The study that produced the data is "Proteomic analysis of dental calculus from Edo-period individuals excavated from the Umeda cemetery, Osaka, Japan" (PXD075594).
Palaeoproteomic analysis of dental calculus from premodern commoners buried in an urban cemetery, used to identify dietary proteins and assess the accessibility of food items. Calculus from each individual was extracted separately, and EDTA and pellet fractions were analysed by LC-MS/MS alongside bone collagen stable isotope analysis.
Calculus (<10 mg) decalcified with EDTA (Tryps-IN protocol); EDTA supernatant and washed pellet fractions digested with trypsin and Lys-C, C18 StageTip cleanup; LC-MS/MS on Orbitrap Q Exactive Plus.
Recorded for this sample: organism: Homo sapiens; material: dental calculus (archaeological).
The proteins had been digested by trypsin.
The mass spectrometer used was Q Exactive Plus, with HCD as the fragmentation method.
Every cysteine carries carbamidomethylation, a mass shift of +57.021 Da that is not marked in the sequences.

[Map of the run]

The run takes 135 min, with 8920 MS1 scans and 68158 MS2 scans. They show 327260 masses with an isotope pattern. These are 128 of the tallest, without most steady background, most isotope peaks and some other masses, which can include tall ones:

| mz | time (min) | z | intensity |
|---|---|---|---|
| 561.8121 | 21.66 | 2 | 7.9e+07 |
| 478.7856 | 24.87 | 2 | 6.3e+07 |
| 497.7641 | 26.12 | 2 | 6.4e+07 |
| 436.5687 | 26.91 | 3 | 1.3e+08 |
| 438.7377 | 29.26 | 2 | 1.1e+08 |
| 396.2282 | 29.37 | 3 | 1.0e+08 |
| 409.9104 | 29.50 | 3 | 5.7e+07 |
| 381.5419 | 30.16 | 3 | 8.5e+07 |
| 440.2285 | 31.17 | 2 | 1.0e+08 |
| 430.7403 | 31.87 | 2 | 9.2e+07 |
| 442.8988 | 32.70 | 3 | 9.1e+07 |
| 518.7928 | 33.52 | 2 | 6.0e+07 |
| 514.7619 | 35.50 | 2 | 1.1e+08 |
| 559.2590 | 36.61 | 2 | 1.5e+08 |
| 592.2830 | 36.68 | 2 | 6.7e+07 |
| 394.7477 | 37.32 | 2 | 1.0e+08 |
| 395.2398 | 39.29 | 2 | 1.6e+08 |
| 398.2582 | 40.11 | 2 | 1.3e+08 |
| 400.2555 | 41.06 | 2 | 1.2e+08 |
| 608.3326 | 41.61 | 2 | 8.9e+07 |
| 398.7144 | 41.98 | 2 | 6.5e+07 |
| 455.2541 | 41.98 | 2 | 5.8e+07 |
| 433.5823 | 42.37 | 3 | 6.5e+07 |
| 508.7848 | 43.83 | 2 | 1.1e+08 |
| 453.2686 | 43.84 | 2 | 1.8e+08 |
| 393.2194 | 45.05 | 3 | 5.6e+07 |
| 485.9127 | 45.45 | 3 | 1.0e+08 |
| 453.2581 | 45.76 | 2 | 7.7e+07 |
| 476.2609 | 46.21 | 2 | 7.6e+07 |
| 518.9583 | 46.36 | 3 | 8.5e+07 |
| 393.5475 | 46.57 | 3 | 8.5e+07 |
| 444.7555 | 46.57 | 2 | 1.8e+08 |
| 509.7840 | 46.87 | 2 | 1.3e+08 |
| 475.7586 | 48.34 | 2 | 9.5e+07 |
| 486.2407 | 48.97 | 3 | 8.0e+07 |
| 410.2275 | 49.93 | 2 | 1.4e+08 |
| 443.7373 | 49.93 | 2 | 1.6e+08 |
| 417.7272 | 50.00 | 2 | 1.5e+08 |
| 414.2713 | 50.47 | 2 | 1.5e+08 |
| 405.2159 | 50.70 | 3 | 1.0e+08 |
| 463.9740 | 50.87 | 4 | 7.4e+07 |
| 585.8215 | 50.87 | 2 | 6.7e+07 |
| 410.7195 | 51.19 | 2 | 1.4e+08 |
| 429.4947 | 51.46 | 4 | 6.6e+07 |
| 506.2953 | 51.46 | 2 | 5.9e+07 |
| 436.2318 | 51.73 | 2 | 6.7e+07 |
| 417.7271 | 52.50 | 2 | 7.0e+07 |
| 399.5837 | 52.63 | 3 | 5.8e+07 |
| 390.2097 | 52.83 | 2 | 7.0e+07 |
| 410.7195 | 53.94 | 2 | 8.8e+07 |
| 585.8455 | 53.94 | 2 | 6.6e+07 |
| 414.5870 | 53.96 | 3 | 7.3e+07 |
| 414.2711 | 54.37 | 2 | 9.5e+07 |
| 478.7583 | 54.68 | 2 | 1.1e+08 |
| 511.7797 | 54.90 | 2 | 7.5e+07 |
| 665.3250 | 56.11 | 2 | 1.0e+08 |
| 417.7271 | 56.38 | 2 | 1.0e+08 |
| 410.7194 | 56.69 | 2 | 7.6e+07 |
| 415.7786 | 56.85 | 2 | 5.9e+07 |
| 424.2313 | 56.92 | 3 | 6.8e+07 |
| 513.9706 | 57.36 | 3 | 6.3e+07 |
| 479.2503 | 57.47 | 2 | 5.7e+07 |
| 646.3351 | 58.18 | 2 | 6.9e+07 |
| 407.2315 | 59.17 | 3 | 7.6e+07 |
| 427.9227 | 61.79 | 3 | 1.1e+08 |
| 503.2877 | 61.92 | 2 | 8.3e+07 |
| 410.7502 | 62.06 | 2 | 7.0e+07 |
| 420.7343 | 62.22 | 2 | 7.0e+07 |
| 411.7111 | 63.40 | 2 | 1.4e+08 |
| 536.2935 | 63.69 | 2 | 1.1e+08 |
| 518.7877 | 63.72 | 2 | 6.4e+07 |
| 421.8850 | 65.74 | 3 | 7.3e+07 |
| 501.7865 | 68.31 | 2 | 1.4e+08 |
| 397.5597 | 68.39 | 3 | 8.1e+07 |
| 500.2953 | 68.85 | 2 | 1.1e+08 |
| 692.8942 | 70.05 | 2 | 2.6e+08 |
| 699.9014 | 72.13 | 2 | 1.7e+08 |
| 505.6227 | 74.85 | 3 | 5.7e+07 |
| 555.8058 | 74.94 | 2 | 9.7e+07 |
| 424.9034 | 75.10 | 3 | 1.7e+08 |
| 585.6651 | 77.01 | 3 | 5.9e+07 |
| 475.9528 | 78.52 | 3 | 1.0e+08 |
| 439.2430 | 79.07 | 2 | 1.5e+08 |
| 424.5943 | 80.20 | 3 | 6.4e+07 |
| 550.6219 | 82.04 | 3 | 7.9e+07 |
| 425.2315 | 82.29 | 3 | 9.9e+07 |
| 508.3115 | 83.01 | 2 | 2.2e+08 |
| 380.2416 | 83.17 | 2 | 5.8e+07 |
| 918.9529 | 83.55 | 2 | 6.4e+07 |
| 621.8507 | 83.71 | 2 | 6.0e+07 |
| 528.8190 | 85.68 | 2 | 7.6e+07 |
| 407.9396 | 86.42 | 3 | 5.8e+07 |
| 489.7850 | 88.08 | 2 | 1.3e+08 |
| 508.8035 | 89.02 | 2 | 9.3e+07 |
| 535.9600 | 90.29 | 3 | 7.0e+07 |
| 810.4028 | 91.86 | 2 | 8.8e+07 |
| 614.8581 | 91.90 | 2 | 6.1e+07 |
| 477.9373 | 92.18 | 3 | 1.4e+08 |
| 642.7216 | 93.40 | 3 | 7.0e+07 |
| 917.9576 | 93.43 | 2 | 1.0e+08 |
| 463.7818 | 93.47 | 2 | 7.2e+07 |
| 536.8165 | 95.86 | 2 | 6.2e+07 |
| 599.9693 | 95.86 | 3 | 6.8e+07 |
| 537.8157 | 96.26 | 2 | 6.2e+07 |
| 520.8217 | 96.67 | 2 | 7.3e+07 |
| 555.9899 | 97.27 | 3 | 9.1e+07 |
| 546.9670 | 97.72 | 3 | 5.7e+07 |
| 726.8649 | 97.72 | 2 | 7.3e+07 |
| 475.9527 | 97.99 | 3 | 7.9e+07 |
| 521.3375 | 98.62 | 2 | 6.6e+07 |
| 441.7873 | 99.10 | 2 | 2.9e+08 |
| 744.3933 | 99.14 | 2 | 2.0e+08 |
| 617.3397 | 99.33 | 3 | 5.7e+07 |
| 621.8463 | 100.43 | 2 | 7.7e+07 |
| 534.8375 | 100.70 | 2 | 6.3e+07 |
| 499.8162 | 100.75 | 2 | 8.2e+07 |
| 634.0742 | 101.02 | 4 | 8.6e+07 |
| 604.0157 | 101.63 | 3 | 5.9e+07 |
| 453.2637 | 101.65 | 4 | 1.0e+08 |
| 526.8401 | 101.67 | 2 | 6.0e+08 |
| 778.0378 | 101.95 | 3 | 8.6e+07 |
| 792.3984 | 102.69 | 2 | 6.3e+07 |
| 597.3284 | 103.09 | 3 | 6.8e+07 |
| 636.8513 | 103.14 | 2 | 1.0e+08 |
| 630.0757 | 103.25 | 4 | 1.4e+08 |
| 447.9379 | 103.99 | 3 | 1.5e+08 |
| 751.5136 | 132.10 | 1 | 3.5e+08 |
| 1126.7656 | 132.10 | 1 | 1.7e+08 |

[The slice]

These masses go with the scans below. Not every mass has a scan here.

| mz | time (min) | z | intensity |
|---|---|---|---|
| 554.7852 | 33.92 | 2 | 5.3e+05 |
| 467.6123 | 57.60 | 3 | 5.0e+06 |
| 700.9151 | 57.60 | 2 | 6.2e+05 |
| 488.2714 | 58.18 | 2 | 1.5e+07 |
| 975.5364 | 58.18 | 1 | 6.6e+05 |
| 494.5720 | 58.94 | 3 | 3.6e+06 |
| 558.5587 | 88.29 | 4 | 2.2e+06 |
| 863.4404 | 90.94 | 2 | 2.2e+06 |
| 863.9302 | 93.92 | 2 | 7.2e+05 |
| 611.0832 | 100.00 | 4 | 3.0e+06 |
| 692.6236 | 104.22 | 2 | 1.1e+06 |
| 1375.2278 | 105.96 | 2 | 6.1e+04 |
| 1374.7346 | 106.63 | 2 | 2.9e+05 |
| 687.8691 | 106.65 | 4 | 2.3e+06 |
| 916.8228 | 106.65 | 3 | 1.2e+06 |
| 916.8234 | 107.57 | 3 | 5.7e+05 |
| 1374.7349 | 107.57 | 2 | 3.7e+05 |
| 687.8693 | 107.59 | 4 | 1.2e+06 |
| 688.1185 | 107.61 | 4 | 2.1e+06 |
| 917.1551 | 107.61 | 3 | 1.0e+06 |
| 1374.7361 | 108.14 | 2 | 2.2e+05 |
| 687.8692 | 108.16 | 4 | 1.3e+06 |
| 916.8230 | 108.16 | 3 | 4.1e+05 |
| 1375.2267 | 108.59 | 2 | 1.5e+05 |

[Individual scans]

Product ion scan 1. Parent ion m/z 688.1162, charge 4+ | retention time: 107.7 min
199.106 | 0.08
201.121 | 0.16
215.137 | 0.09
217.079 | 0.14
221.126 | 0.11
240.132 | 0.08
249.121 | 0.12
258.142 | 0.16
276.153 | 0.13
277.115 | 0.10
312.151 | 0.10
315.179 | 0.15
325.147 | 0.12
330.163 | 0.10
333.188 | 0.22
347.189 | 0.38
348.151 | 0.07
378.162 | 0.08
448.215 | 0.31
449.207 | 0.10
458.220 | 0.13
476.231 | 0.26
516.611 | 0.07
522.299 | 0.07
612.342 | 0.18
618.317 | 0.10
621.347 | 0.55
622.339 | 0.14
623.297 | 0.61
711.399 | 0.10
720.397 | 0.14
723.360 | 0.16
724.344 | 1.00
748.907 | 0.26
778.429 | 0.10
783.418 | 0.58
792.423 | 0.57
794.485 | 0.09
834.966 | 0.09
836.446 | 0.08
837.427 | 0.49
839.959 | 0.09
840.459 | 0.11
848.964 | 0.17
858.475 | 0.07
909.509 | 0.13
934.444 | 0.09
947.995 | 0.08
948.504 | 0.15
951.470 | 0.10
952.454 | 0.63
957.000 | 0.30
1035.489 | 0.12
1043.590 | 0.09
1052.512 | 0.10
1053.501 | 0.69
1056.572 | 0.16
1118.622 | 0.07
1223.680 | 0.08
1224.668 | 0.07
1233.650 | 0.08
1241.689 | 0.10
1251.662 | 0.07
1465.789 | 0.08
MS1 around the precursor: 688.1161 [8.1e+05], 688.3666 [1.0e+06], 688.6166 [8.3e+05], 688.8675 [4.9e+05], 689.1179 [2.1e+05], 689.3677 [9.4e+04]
Proposed sequence: GKFDGLAVRVPTPTGSLTDLTFQ[Deamidated]AEK, secure, 99%
Matched peaks:
724.344,y6
1053.501,y9
952.454,y8
623.297,y5
783.418,b16-H2O++
792.423,b16++
621.347,b12++
837.427,y7
347.189,y3
448.215,b4
957.000,b19++
748.907,b15++
476.231,y4
333.188,b3
612.342,b12-H2O++
848.964,b17++
201.121,int(SL)
258.142,y2-H2O
315.179,b3-H2O
948.504,b19-H2O++ iso1
217.079,int(TD)
720.397,b14++
276.153,y2
458.220,y4-H2O
249.121,int(TF)
1035.489,y9-H2O
840.459,b17-NH3++
221.126,int(TF-CO)
312.151,y5++
618.317,b6
1241.689,b12
330.163,y3-NH3
277.115,int(FQ[Deamidated])
934.444,y8-H2O
1043.590,b10
215.137,int(LT)
839.959,b17-H2O++
199.106,int(PT)
947.995,b19-H2O++
378.162,int(TFQ[Deamidated])
1223.680,b12-H2O
348.151,int(FQ[Deamidated]A)
1224.668,b12-NH3
522.299,b10++

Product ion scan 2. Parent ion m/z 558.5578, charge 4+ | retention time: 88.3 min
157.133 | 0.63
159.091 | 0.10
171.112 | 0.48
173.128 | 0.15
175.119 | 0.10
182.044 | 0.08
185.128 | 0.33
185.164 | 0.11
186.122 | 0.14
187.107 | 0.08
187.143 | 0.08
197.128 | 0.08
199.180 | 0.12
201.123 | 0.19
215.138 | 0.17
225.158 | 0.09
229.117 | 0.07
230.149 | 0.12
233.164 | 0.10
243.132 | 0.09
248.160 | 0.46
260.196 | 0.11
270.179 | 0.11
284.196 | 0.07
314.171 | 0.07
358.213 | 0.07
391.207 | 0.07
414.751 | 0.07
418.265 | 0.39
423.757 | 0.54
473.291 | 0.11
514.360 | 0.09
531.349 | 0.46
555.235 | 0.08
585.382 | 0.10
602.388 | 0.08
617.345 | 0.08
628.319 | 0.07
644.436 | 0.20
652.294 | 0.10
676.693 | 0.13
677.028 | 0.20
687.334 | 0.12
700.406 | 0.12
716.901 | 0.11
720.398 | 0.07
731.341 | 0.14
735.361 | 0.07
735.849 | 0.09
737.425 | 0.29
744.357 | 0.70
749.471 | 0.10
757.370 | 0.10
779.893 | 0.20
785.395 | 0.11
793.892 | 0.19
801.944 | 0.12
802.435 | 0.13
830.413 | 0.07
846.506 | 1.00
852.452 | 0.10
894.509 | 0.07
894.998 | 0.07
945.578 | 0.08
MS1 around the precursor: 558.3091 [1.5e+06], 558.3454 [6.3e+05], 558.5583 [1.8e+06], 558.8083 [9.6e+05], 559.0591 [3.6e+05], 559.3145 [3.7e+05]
Proposed sequence: ALEEGKEPARYENVLLGITK selected as M+1, secure, 99%
Matched peaks:
744.357,b13++
157.133,a2
171.112,int(LG)
531.349,y5
248.160,y2
418.265,y4
185.128,b2
737.425,y13++
644.436,y6
793.892,b14++
201.123,y4-NH3++
215.138,int(IT)
186.122,int(GK)
731.341,int(PARYEN)
230.149,y2-H2O
801.944,y14++
687.334,b12++
757.370,b7
243.132,int(LE)
735.849,b13-NH3++
197.128,int(IT-H2O)
187.143,int(IT-CO)
284.196,int(LLG)
314.171,b3
391.207,int(ARY)
894.509,y16++
720.398,y19+++

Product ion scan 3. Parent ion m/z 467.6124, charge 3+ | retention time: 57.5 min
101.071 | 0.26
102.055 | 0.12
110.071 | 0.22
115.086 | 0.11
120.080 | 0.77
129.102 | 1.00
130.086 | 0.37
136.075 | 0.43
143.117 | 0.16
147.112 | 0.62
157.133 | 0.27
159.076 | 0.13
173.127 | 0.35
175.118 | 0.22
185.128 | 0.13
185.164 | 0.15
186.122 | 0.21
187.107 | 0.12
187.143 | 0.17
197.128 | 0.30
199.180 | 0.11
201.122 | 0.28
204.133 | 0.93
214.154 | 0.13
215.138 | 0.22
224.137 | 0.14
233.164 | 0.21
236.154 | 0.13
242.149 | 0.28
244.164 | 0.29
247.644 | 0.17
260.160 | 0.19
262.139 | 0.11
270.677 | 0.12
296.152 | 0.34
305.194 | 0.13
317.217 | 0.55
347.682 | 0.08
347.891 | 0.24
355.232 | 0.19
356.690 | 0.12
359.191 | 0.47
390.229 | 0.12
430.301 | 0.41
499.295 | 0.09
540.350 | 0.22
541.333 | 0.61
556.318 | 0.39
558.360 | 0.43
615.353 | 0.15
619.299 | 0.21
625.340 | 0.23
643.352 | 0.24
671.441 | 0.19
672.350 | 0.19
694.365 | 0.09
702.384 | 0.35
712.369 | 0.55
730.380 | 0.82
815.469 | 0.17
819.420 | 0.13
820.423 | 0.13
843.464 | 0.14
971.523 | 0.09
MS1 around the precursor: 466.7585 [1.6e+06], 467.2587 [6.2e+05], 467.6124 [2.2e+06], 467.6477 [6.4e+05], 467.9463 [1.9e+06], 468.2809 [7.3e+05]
Proposed sequence: LARSAGSSIQLLGK, secure, 99%
Matched peaks:
129.102,y1-H2O
204.133,y2
730.380,b8
147.112,y1
541.333,y5-NH3
712.369,b8-H2O
317.217,y3
558.360,y5
430.301,y4
556.318,b6
130.086,y1-NH3
702.384,a8
173.127,int(SI-CO)
201.122,int(SI)
242.149,int(IQ)
157.133,a2
101.071,imm(Q)
643.352,b7
625.340,b7-H2O
186.122,y2-H2O
355.232,int(IQL)
671.441,y6
815.469,a9
615.353,a7
843.464,b9
214.154,int(IQ-CO)
159.076,int(SA)
185.128,b2
187.107,y2-NH3
356.690,b8-H2O++
971.523,b10
499.295,b5

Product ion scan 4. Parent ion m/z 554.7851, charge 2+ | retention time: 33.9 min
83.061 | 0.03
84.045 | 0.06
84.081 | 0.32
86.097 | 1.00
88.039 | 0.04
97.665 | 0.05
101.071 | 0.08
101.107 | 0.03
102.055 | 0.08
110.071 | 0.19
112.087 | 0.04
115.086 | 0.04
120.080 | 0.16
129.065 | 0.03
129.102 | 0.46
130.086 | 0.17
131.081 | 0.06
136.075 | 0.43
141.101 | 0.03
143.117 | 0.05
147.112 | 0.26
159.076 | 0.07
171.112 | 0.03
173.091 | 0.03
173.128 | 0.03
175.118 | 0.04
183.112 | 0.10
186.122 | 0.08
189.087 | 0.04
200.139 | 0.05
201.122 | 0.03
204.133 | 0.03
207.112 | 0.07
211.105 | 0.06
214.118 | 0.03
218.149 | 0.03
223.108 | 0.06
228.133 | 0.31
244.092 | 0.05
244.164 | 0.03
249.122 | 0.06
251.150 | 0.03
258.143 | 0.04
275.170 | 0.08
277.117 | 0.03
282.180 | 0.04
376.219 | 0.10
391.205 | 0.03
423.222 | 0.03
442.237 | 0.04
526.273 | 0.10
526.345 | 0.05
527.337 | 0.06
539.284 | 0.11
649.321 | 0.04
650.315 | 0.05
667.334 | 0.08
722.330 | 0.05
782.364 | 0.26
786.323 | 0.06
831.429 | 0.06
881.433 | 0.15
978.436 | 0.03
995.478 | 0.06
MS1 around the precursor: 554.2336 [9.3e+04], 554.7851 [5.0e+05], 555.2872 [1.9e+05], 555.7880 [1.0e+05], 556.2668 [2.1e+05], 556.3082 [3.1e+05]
Proposed sequence: INVDQYTGAK, secure, 99%
Matched peaks:
86.097,imm(L/I)
129.102,y1-H2O
136.075,imm(Y)
84.081,imm(K-NH3)
228.133,b2
147.112,y1
782.364,y7
130.086,y1-NH3
881.433,y8
539.284,y5
376.219,y4
186.122,int(NV-CO)
667.334,y6
101.071,imm(Q)
275.170,y3
159.076,int(TG)
131.081,int(TG-CO)
211.105,b2-NH3
995.478,y9
84.045,imm(Q-NH3)
650.315,y6-NH3
244.092,int(DQ)
200.139,a2
649.321,y6-H2O
258.143,y3-NH3
88.039,imm(D)
129.065,int(GA)
101.107,imm(K)
978.436,y9-NH3
214.118,int(NV)
218.149,y2
201.122,y2-NH3

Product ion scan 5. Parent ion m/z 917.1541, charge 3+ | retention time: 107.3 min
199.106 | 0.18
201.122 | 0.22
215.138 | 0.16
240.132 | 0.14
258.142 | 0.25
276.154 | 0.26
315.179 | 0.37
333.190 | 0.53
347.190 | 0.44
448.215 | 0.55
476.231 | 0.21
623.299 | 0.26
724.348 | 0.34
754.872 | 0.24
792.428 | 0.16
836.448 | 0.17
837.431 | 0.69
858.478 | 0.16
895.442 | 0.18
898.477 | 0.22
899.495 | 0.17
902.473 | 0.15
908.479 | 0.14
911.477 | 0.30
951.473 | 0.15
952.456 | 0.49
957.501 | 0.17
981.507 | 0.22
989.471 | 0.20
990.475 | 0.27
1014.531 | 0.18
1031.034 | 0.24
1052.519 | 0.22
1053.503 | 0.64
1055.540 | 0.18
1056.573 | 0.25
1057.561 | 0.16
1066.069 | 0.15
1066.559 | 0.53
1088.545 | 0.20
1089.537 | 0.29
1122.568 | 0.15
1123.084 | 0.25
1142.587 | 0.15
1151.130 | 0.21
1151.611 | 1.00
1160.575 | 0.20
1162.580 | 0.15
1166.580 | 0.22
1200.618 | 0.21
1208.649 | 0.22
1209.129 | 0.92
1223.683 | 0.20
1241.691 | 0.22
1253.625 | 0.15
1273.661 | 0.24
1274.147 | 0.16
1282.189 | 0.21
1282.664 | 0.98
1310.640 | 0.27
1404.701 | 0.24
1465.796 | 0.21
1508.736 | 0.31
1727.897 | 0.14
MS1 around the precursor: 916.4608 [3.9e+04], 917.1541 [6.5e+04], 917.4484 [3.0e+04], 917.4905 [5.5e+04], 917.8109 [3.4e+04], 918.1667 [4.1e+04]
Same neutral mass as scan 1, at another charge and at about the same time. Shared peaks include that scan's y2, y3, y4, y5, y6, y7, y8 and y9.
Proposed sequence: GKFDGLAVRVPTPTGSLTDLTFQ[Deamidated]AEK, secure, 99%
Matched peaks:
1151.611,y22++
1282.664,y24++
1209.129,y23++
837.431,y7
1053.503,y9
448.215,b4
1066.559,y20++
333.190,b3
952.456,y8
347.190,y3
315.179,b3-H2O
724.348,y6
1508.736,y14
911.477,precursor-NH3+++
1310.640,y12
623.299,y5
276.154,y2
258.142,y2-H2O
1031.034,y19++
754.872,y14++
1273.661,y24-H2O++
1241.691,b12
1166.580,y10
981.507,y18++
201.122,int(SL)
1200.618,y23-NH3++
476.231,y4
1223.683,b12-H2O
199.106,int(PT)
899.495,b18++
792.428,b16++
1057.561,y20-H2O++
1274.147,y24-NH3++
215.138,int(LT)
1253.625,y11

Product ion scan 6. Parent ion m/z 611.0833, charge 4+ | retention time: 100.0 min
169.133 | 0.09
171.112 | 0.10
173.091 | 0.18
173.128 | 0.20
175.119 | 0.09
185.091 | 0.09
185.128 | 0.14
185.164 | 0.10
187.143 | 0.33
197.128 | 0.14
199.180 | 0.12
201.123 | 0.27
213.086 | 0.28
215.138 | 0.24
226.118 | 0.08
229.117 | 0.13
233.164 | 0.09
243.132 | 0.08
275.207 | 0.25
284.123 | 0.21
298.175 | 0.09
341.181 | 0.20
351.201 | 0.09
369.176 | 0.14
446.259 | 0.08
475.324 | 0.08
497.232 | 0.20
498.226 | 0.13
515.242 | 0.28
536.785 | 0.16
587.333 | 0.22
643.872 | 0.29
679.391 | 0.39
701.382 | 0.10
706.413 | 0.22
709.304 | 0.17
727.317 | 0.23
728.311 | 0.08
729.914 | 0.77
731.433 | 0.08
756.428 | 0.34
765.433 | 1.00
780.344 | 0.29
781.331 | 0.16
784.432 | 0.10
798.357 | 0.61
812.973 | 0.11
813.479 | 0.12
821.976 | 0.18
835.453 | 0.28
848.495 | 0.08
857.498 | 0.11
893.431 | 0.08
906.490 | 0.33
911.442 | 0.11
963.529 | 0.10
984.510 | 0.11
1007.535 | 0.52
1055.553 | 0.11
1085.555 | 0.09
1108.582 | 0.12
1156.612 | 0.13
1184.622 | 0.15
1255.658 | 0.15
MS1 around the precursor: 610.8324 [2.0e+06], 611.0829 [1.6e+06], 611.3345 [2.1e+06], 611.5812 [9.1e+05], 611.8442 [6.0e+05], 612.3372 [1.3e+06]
Proposed sequence: QSGLEPDALATAILNRDAETVKK selected as M+1, secure, 99%
Matched peaks:
765.433,y14++
729.914,y13++
798.357,b8
679.391,y12++
756.428,y14-H2O++
906.490,y17-NH3++
643.872,y11++
780.344,b8-H2O
213.086,int(PD)
515.242,b5
201.123,int(TV)
275.207,y2
215.138,int(LE-CO)
727.317,b7
587.333,y10++
284.123,int(PDA)
497.232,b5-H2O
173.128,int(TV-CO)
173.091,int(AT)
821.976,y15++
709.304,b7-H2O
781.331,b8-NH3
185.128,int(AL)
369.176,b4-NH3
1156.612,y22++
498.226,b5-NH3
813.479,y15-H2O++ iso1
857.498,y16++
911.442,b9
812.973,y15-H2O++
171.112,int(GL)
963.529,y18++
185.091,int(PD-CO)
475.324,y4
893.431,b9-H2O
848.495,y16-H2O++
243.132,int(LE)

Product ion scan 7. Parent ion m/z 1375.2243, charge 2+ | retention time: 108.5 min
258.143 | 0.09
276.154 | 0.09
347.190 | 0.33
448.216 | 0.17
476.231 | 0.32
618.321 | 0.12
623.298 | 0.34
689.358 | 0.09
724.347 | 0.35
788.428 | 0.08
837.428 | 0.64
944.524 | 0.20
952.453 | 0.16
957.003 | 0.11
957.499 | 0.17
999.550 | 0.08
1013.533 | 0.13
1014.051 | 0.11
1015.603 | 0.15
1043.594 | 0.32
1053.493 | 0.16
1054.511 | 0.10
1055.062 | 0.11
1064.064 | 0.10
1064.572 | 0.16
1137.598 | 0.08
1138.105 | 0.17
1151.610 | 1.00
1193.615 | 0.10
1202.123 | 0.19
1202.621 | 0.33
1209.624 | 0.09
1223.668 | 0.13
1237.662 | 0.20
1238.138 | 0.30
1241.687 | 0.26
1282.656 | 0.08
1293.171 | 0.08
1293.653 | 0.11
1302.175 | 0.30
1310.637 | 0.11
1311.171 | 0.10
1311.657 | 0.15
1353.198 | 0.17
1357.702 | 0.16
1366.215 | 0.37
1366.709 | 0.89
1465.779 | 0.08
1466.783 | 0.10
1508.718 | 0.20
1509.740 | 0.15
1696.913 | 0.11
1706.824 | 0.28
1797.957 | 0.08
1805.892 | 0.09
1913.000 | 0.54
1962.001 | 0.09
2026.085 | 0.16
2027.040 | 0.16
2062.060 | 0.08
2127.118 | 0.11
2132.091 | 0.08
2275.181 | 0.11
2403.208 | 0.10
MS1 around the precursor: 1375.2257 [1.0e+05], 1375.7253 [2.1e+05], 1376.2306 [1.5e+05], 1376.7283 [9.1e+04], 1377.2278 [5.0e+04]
The same neutral mass as scan 1, in a different charge state. Shared peaks include scan 1's y2, y3, y4, y5, y6, y7, y8 and y9.
Proposed sequence: GKFDGLAVRVPTPTGSLTDLTFQ[Deamidated]AEK, secure, 99%
Matched peaks:
1151.610,y22++
1366.709,precursor-NH3++
837.428,y7
1913.000,b19
1366.215,precursor-H2O++
724.347,y6
623.298,y5
1202.621,b23++ iso1
347.190,y3
1043.594,b10
476.231,y4
1302.175,b25++
1706.824,y16
1241.687,b12
944.524,b9
1508.718,y14
1202.123,b23++
448.216,b4
957.499,b19++ iso1
1138.105,b22++ iso1
1053.493,y9
2026.085,b20
1064.572,b21++ iso1
952.453,y8
1015.603,a10
1223.668,b12-H2O
1013.533,b20++
618.321,b6
1293.653,b25-NH3++
957.003,b19++
1310.637,y12
1696.913,b17
2127.118,b21
1055.062,b21-H2O++
1193.615,b23-NH3++
1064.064,b21++
2403.208,b23
1962.001,y18
689.358,b7
258.143,y2-H2O
276.154,y2
1805.892,y17
2132.091,y20
1137.598,b22++
788.428,b8
1293.171,b25-H2O++
1282.656,y24++
1797.957,b18

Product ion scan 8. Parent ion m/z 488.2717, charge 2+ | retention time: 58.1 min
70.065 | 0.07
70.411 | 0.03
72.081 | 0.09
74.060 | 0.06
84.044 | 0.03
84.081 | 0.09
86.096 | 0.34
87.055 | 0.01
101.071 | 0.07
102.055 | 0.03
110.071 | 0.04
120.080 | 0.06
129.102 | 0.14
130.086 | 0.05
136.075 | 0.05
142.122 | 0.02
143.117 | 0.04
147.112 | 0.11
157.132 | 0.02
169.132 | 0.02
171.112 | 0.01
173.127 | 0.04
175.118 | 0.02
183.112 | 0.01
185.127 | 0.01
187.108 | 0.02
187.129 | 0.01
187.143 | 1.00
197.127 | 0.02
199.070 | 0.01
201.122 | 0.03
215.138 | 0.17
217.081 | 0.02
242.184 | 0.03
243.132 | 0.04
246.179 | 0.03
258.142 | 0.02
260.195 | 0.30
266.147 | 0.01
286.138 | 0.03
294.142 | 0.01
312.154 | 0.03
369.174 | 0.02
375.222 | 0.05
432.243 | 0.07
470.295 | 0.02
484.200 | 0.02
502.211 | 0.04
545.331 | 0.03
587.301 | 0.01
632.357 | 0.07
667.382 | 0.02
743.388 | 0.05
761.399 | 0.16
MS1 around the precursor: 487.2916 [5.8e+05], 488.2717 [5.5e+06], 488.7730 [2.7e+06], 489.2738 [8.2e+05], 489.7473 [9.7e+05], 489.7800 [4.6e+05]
Proposed sequence: TIESLGDLK, secure, 99%
Matched peaks:
187.143,a2
86.096,imm(L/I)
260.195,y2
215.138,b2
761.399,y7
129.102,y1-H2O
147.112,y1
84.081,imm(K-NH3)
432.243,y4
632.357,y6
74.060,a1
743.388,y7-H2O
130.086,y1-NH3
375.222,y3
173.127,int(SL-CO)
143.117,int(LG-CO)
243.132,int(IE)
201.122,int(SL)
286.138,int(LGD)
84.044,imm(E-H2O)
545.331,y5
102.055,imm(E)
242.184,y2-H2O
217.081,int(ES)
258.142,int(SLG)
197.127,b2-H2O
199.070,int(ES-H2O)
183.112,int(SL-H2O)
171.112,int(LG)

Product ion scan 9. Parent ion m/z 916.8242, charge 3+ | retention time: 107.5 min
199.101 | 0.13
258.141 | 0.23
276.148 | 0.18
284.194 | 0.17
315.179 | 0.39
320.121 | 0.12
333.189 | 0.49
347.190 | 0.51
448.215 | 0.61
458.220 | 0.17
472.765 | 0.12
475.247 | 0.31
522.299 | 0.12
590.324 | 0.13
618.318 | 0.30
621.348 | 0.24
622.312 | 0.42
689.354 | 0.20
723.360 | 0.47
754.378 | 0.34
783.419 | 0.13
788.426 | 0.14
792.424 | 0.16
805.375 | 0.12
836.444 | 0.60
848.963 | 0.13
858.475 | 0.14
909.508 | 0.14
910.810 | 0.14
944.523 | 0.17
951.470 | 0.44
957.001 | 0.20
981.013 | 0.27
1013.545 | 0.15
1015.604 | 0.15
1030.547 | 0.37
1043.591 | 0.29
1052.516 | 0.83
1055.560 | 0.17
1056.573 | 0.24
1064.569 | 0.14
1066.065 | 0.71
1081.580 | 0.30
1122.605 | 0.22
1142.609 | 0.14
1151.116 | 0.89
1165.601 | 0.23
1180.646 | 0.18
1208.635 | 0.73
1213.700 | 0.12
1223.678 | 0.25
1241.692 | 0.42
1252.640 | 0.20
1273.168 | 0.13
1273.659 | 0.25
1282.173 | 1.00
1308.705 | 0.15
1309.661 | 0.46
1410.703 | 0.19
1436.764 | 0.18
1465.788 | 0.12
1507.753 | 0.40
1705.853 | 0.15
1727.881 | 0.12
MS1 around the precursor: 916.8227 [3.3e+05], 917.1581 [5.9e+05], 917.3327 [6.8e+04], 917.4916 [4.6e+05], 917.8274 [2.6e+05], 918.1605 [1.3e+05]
Compared with scan 7, this peptide measures about 0.98 Da lighter. Recurring here: scan 7's b7, b8, b9, b10, b12, b19++, b20++ and y3. Shifted by that mass: that scan's y4 to 475.247, y5 to 622.312, y6 to 723.360, y7 to 836.444, y8 to 951.470.
Proposed sequence: GKFDGLAVRVPTPTGSLTDLTFQAEK, secure, 99%
Matched peaks:
1282.173,y24++
1151.116,y22++
1052.516,y9
1208.635,y23++
1066.065,y20++
448.215,b4
836.444,y7
347.190,y3
333.189,b3
723.360,y6
1309.661,y12
951.470,y8
622.312,y5
1241.692,b12
1507.753,y14
315.179,b3-H2O
1030.547,y19++
754.378,y14++
475.247,y4
618.318,b6
1043.591,b10
981.013,y18++
1223.678,b12-H2O
1273.659,y24-NH3++
621.348,b12++
258.141,y2-H2O
1165.601,y10
1122.605,y21++
957.001,b19++
1252.640,y11
689.354,b7
1410.703,y13
944.523,b9
1055.560,b21-NH3++
284.194,int(LAV)
458.220,y4-NH3
792.424,b16++
1013.545,b20++
1705.853,y16
1142.609,y22-NH3++
910.810,precursor-H2O+++
788.426,b8
783.419,b16-H2O++
848.963,b17++
590.324,a6
1273.168,y24-H2O++
1213.700,a12
522.299,b10++
320.121,int(FDG)
472.765,b9++

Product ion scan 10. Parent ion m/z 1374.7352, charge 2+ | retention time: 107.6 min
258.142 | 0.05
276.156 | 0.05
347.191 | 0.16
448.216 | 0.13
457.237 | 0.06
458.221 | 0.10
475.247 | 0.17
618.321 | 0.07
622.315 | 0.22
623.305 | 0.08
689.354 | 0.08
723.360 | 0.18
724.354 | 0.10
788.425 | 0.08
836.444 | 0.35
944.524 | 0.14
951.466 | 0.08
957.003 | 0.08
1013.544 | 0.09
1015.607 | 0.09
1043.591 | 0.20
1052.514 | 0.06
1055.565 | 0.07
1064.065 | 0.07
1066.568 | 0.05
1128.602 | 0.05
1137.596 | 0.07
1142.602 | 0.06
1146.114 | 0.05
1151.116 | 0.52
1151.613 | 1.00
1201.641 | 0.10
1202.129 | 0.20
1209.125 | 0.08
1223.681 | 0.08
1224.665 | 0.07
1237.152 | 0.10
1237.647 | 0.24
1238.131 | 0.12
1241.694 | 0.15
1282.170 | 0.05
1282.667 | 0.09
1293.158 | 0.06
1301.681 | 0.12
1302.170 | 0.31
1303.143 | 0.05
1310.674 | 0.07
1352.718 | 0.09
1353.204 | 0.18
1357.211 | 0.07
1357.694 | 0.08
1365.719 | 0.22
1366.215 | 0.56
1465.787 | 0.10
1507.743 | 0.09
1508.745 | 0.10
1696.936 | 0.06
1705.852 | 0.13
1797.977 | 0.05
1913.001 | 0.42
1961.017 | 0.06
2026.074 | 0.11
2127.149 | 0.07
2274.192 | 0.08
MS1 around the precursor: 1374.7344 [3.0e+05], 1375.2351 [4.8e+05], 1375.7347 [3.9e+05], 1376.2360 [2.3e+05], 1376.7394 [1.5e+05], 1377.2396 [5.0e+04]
Same neutral mass as scan 9, at another charge and at about the same time. Recurring here: that scan's y6, y7, y8, y9, y14, y16, y22++ and y24++.
Proposed sequence: GKFDGLAVRVPTPTGSLTDLTFQAEK, secure, 98%
Matched peaks:
1151.613,y22++ iso1
1366.215,precursor-NH3++
1151.116,y22++
1913.001,b19
836.444,y7
1237.647,b24++ iso1
1365.719,precursor-H2O++
622.315,y5
1043.591,b10
723.360,y6
475.247,y4
347.191,y3
1241.694,b12
944.524,b9
448.216,b4
1705.852,y16
1301.681,b25++
2026.074,b20
458.221,y4-NH3
1201.641,b23++
1508.745,y14 iso1
1237.152,b24++
1282.667,y24++ iso1
1507.743,y14
1013.544,b20++
1223.681,b12-H2O
951.466,y8
2274.192,b22
788.425,b8
957.003,b19++
689.354,b7
2127.149,b21
1064.065,b21++
1137.596,b22++
618.321,b6
1055.565,b21-NH3++
1224.665,b12-NH3
1961.017,y18
457.237,y4-H2O
1142.602,y22-NH3++
1052.514,y9
1696.936,b17
1293.158,b25-NH3++
1128.602,b22-H2O++
1797.977,b18
258.142,y2-H2O
1282.170,y24++
276.156,y2

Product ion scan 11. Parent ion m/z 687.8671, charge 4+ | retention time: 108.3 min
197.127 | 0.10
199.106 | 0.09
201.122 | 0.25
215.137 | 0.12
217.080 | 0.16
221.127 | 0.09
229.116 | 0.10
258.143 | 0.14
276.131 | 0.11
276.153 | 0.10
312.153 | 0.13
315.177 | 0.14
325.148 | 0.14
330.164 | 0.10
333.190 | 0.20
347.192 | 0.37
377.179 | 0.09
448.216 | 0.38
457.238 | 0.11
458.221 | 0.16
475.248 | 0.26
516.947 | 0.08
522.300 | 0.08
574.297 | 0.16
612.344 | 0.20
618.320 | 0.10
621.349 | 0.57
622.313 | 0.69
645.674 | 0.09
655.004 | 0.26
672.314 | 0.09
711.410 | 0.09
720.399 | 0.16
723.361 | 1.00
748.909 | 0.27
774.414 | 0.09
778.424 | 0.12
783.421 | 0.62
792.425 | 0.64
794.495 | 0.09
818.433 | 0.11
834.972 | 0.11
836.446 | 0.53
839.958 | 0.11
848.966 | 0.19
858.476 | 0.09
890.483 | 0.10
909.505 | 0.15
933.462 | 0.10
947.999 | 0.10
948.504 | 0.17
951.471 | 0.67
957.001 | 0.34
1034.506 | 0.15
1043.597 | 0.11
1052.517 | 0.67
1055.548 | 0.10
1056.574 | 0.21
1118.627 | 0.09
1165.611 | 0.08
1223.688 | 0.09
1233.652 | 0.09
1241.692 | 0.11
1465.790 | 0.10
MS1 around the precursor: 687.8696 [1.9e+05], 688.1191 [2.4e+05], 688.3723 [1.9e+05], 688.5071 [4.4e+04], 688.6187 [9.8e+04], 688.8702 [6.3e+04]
Same neutral mass as scan 9, at another charge. Shared peaks include that scan's y3, y4, y5, y6, y7, y8, y9 and y10.
Proposed sequence: GKFDGLAVRVPTPTGSLTDLTFQAEK, secure, 99%
Matched peaks:
723.361,y6
622.313,y5
1052.517,y9
951.471,y8
792.425,b16++
783.421,b16-H2O++
621.349,b12++
836.446,y7
448.216,b4
347.192,y3
957.001,b19++
748.909,b15++
475.248,y4
201.122,int(SL)
612.344,b12-H2O++
333.190,b3
848.966,b17++
948.504,b19-H2O++ iso1
574.297,y10-H2O++
458.221,y4-NH3
720.399,b14++
217.080,int(TD)
1034.506,y9-H2O
258.143,y2-H2O
315.177,b3-H2O
215.137,int(LT)
818.433,y7-H2O
1043.597,b10
1241.692,b12
276.131,int(FQ)
457.238,y4-H2O
839.958,b17-H2O++
947.999,b19-H2O++
330.164,y3-NH3
933.462,y8-H2O
618.320,b6
1055.548,b21-NH3++
890.483,b18-H2O++
276.153,y2
197.127,int(VP)
229.116,int(DL)
199.106,int(PT)
1223.688,b12-H2O
377.179,int(TFQ)
1165.611,y10
522.300,b10++

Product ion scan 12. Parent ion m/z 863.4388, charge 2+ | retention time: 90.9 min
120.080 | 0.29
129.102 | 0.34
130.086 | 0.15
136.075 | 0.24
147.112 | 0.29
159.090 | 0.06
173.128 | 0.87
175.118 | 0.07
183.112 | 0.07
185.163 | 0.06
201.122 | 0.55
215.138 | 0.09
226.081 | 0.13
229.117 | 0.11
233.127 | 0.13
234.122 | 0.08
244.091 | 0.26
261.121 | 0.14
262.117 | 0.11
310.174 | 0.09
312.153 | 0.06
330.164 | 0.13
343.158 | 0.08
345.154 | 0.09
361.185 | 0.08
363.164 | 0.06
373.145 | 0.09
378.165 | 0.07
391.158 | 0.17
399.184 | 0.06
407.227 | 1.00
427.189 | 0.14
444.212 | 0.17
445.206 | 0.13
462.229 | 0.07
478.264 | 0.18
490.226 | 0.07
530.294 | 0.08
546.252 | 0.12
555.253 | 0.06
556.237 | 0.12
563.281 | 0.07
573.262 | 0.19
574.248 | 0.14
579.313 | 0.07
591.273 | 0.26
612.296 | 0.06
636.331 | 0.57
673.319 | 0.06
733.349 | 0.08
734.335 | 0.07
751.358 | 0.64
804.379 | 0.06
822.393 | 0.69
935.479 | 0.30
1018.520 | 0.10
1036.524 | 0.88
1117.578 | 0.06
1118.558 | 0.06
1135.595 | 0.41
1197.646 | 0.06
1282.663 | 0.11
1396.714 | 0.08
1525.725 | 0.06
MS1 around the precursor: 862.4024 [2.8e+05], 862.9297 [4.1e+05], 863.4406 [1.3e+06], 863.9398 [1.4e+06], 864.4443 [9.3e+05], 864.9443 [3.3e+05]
Proposed sequence: TVENFVTLADGTAPYK, secure, 99%
Matched peaks:
407.227,y3
1036.524,y10
173.128,a2
822.393,y8
751.358,y7
636.331,y6
201.122,b2
1135.595,y11
129.102,y1-H2O
935.479,y9
120.080,imm(F)
147.112,y1
591.273,b5
244.091,int(EN)
136.075,imm(Y)
573.262,b5-H2O
478.264,y4
391.158,int(ENF)
130.086,y1-NH3
261.121,int(PY)
574.248,b5-NH3
233.127,int(PY-CO)
330.164,b3
226.081,int(EN-H2O)
229.117,int(VE)
262.117,int(NF)
1282.663,y12
1018.520,y10-H2O
215.138,int(TL)
310.174,y2
373.145,int(ENF-H2O)
361.185,int(NFV)
1396.714,y13
733.349,y7-H2O
343.158,int(VEN)
234.122,int(NF-CO)
734.335,y7-NH3
490.226,int(VENF)
183.112,b2-H2O
462.229,int(NFVT)
579.313,y5
563.281,a5
804.379,y8-H2O
1118.558,y11-NH3
1117.578,y11-H2O
673.319,b6-NH3
312.153,b3-H2O

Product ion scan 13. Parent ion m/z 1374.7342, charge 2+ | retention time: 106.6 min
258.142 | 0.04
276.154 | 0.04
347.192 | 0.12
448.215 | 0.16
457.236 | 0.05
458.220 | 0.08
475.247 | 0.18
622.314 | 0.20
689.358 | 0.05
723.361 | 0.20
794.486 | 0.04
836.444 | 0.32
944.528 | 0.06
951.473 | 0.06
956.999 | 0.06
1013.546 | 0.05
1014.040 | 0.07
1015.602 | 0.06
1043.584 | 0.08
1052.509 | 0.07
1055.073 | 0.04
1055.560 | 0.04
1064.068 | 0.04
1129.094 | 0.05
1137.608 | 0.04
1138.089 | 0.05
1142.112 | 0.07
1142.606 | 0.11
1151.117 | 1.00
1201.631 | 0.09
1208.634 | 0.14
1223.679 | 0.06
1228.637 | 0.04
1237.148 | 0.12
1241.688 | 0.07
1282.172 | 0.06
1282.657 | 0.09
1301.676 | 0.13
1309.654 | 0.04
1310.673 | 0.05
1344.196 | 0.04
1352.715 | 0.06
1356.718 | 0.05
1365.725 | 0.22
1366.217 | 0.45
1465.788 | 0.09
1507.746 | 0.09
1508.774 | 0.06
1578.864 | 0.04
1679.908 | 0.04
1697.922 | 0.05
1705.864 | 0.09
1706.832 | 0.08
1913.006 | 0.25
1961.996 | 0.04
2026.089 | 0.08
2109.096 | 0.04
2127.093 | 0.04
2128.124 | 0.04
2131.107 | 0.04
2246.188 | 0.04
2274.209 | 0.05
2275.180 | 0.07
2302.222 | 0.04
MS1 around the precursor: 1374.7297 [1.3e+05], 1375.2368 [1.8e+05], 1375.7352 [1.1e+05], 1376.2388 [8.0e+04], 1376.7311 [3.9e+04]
Same precursor as scan 10. Shared peaks include that scan's y6, y7, y8, y9, y14, y16, y22++ and y24++.
Proposed sequence: GKFDGLAVRVPTPTGSLTDLTFQAEK, secure, 99%
Matched peaks:
1151.117,y22++
1366.217,precursor-NH3++
836.444,y7
1913.006,b19
1365.725,precursor-H2O++
622.314,y5
723.361,y6
475.247,y4
448.215,b4
1208.634,y23++
1301.676,b25++
1237.148,b24++
347.192,y3
1142.606,y22-NH3++
1201.631,b23++
1507.746,y14
1705.864,y16
1043.584,b10
458.220,y4-NH3
2026.089,b20
1014.040,b20++ iso1
1241.688,b12
1052.509,y9
1142.112,y22-H2O++
956.999,b19++
944.528,b9
951.473,y8
1015.602,a10
1282.172,y24++
1223.679,b12-H2O
2274.209,b22
457.236,y4-H2O
689.358,b7
1129.094,b22-NH3++
1013.546,b20++
1137.608,b22++
258.142,y2-H2O
1679.908,b17-NH3
2127.093,b21
1228.637,b24-NH3++
1055.560,b21-NH3++
1309.654,y12
2131.107,y20
2109.096,b21-H2O
1055.073,b21-H2O++
276.154,y2
1064.068,b21++

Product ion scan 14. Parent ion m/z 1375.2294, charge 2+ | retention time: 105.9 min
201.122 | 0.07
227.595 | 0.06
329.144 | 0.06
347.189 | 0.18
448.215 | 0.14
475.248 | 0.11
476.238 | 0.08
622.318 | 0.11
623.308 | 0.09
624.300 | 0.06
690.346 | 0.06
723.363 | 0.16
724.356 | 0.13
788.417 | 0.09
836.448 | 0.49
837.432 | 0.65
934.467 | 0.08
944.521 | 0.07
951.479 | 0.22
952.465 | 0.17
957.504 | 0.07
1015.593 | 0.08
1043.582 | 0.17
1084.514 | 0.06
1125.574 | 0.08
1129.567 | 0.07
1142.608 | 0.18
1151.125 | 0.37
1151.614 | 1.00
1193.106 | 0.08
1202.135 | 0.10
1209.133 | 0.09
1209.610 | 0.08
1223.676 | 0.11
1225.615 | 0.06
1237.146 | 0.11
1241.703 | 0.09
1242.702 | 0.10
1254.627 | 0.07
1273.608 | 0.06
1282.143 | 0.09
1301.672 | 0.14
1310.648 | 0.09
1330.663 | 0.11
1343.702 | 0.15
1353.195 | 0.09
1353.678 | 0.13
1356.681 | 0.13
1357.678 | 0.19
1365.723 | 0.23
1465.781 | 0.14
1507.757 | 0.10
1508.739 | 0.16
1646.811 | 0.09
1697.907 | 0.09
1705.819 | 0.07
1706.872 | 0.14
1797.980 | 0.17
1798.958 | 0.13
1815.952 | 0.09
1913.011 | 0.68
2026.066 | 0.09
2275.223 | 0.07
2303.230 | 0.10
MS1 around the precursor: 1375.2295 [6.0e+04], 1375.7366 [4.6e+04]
Proposed sequence: GKFDGLAVRVPTPTGSLTDLTFQAEK selected as M+1, outside chance, 25%; or GKFDGLAVRVPTPTGSLTDLTFQ[Deamidated]AEK, outside chance, 25%
The extra dalton could be deamidation or an isotope peak.
Matched peaks (best match):
1913.011,b19
836.448,y7
1151.125,y22++
1365.723,precursor-H2O++
951.479,y8
347.189,y3
1142.608,y22-NH3++
1797.980,b18
1043.582,b10
723.363,y6
1301.672,b25++
448.215,b4
1237.146,b24++
1223.676,b12-H2O
475.248,y4
622.318,y5
1507.757,y14
1242.702,b12 iso1
1282.143,y24++
2026.066,b20
788.417,b8
1241.703,b12
1015.593,a10
1193.106,b23-NH3++
934.467,y8-NH3
944.521,b9
201.122,int(SL)
329.144,int(QAE)

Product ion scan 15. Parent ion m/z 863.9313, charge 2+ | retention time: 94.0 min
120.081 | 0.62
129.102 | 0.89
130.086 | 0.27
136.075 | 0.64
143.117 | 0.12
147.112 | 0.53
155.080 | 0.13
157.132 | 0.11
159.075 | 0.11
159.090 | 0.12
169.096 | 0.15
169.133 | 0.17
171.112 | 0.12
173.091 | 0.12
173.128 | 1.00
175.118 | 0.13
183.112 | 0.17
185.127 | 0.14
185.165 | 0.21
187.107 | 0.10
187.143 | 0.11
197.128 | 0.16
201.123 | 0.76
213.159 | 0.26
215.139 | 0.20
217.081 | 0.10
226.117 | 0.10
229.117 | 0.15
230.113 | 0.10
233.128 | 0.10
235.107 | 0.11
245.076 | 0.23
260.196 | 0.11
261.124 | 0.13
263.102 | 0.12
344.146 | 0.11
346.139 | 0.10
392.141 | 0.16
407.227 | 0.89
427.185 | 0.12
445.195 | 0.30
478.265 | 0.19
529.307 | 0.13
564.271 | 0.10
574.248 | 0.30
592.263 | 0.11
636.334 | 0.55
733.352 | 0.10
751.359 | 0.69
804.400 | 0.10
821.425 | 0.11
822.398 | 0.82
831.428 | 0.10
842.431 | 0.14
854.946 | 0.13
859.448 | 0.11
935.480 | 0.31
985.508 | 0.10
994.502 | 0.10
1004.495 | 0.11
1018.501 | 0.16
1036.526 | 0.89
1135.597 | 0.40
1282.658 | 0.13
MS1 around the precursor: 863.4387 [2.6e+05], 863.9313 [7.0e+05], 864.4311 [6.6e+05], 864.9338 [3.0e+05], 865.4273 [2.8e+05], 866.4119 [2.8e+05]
Compared with scan 12, the neutral mass is about 0.98 Da heavier. Shared peaks include that scan's y4, y6, y7, y8, y9, y10, y11 and y12. Shifted by that mass: that scan's b5 to 592.263.
Proposed sequence: TVEN[Deamidated]FVTLADGTAPYK, secure, 98%
Matched peaks:
173.128,a2
129.102,y1-H2O
407.227,y3
1036.526,y10
822.398,y8
201.123,b2
751.359,y7
136.075,imm(Y)
120.081,imm(F)
636.334,y6
147.112,y1
1135.597,y11
935.480,y9
574.248,b5-H2O
445.195,b4
130.086,y1-NH3
245.076,int(EN[Deamidated])
215.139,int(TL)
478.265,y4
183.112,b2-H2O
197.128,int(TL-H2O)
392.141,int(EN[Deamidated]F)
169.096,int(AP)
229.117,int(VE)
185.127,int(LA)
155.080,int(TA-H2O)
261.124,int(PY)
1282.658,y12
173.091,int(TA)
427.185,b4-H2O
263.102,int(N[Deamidated]F)
235.107,int(N[Deamidated]F-CO)
592.263,b5
157.132,int(LA-CO)
159.075,int(GT)
344.146,int(VEN[Deamidated])
187.143,int(TL-CO)
217.081,int(EN[Deamidated]-CO)
233.128,int(PY-CO)
230.113,int(GTA)
733.352,y7-H2O

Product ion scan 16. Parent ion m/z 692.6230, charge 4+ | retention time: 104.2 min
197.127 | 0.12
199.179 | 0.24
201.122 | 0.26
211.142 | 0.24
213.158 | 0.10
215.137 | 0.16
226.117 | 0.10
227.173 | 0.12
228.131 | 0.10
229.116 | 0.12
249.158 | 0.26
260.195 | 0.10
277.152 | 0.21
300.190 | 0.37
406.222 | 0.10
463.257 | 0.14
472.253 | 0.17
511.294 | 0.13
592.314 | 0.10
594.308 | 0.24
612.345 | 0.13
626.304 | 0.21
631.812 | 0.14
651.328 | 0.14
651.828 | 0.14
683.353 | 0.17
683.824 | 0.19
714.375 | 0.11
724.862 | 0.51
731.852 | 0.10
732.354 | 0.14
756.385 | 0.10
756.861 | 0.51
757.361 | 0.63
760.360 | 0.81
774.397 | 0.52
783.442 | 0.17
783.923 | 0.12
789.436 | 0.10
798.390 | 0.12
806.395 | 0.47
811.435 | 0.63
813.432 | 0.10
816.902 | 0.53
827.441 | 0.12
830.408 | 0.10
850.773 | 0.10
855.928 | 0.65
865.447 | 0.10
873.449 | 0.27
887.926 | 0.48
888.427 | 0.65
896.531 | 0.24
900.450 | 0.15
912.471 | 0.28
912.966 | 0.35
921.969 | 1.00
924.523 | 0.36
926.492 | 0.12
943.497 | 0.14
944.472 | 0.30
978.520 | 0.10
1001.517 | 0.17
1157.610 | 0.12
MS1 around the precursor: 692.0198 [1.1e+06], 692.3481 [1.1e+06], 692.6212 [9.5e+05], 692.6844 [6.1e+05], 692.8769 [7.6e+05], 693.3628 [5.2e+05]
Proposed sequence: ARPSVTAQLPLLGAEGFDAVENQARR selected as M+1, probable, 90%
Matched peaks:
921.969,y17++
760.360,y14++
811.435,b8
816.902,y15++
924.523,b9
912.966,y17-H2O++
912.471,b18++
873.449,y16++
896.531,a9
783.442,a8
472.253,y8++
631.812,y11++
943.497,y8
732.354,y13++ iso1
612.345,b6
511.294,b5
978.520,y18++
406.222,b8++
731.852,y13++

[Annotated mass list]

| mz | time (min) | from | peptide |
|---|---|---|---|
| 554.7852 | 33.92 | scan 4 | INVDQYTGAK |
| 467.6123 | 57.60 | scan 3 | LARSAGSSIQLLGK |
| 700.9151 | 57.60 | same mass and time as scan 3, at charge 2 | LARSAGSSIQLLGK |
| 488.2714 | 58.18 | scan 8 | TIESLGDLK |
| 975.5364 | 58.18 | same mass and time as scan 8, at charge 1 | TIESLGDLK |
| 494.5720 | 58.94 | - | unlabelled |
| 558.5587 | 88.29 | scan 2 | ALEEGKEPARYENVLLGITK selected as M+1 |
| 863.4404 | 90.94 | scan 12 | TVENFVTLADGTAPYK |
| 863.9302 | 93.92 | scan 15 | TVEN[Deamidated]FVTLADGTAPYK |
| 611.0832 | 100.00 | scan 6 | QSGLEPDALATAILNRDAETVKK selected as M+1 |
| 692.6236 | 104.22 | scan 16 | ARPSVTAQLPLLGAEGFDAVENQARR selected as M+1 |
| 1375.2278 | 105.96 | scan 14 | GKFDGLAVRVPTPTGSLTDLTFQAEK selected as M+1 (only a guess) |
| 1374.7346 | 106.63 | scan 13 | GKFDGLAVRVPTPTGSLTDLTFQAEK |
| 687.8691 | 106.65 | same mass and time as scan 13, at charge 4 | GKFDGLAVRVPTPTGSLTDLTFQAEK |
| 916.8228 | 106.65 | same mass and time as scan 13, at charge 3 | GKFDGLAVRVPTPTGSLTDLTFQAEK |
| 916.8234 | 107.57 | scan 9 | GKFDGLAVRVPTPTGSLTDLTFQAEK |
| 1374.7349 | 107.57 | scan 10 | GKFDGLAVRVPTPTGSLTDLTFQAEK |
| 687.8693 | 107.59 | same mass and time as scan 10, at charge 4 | GKFDGLAVRVPTPTGSLTDLTFQAEK |
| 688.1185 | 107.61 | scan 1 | GKFDGLAVRVPTPTGSLTDLTFQ[Deamidated]AEK |
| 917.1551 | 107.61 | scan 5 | GKFDGLAVRVPTPTGSLTDLTFQ[Deamidated]AEK |
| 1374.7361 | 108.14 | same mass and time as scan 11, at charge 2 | GKFDGLAVRVPTPTGSLTDLTFQAEK |
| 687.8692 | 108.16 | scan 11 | GKFDGLAVRVPTPTGSLTDLTFQAEK |
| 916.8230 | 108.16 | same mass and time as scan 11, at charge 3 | GKFDGLAVRVPTPTGSLTDLTFQAEK |
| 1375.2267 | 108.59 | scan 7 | GKFDGLAVRVPTPTGSLTDLTFQ[Deamidated]AEK |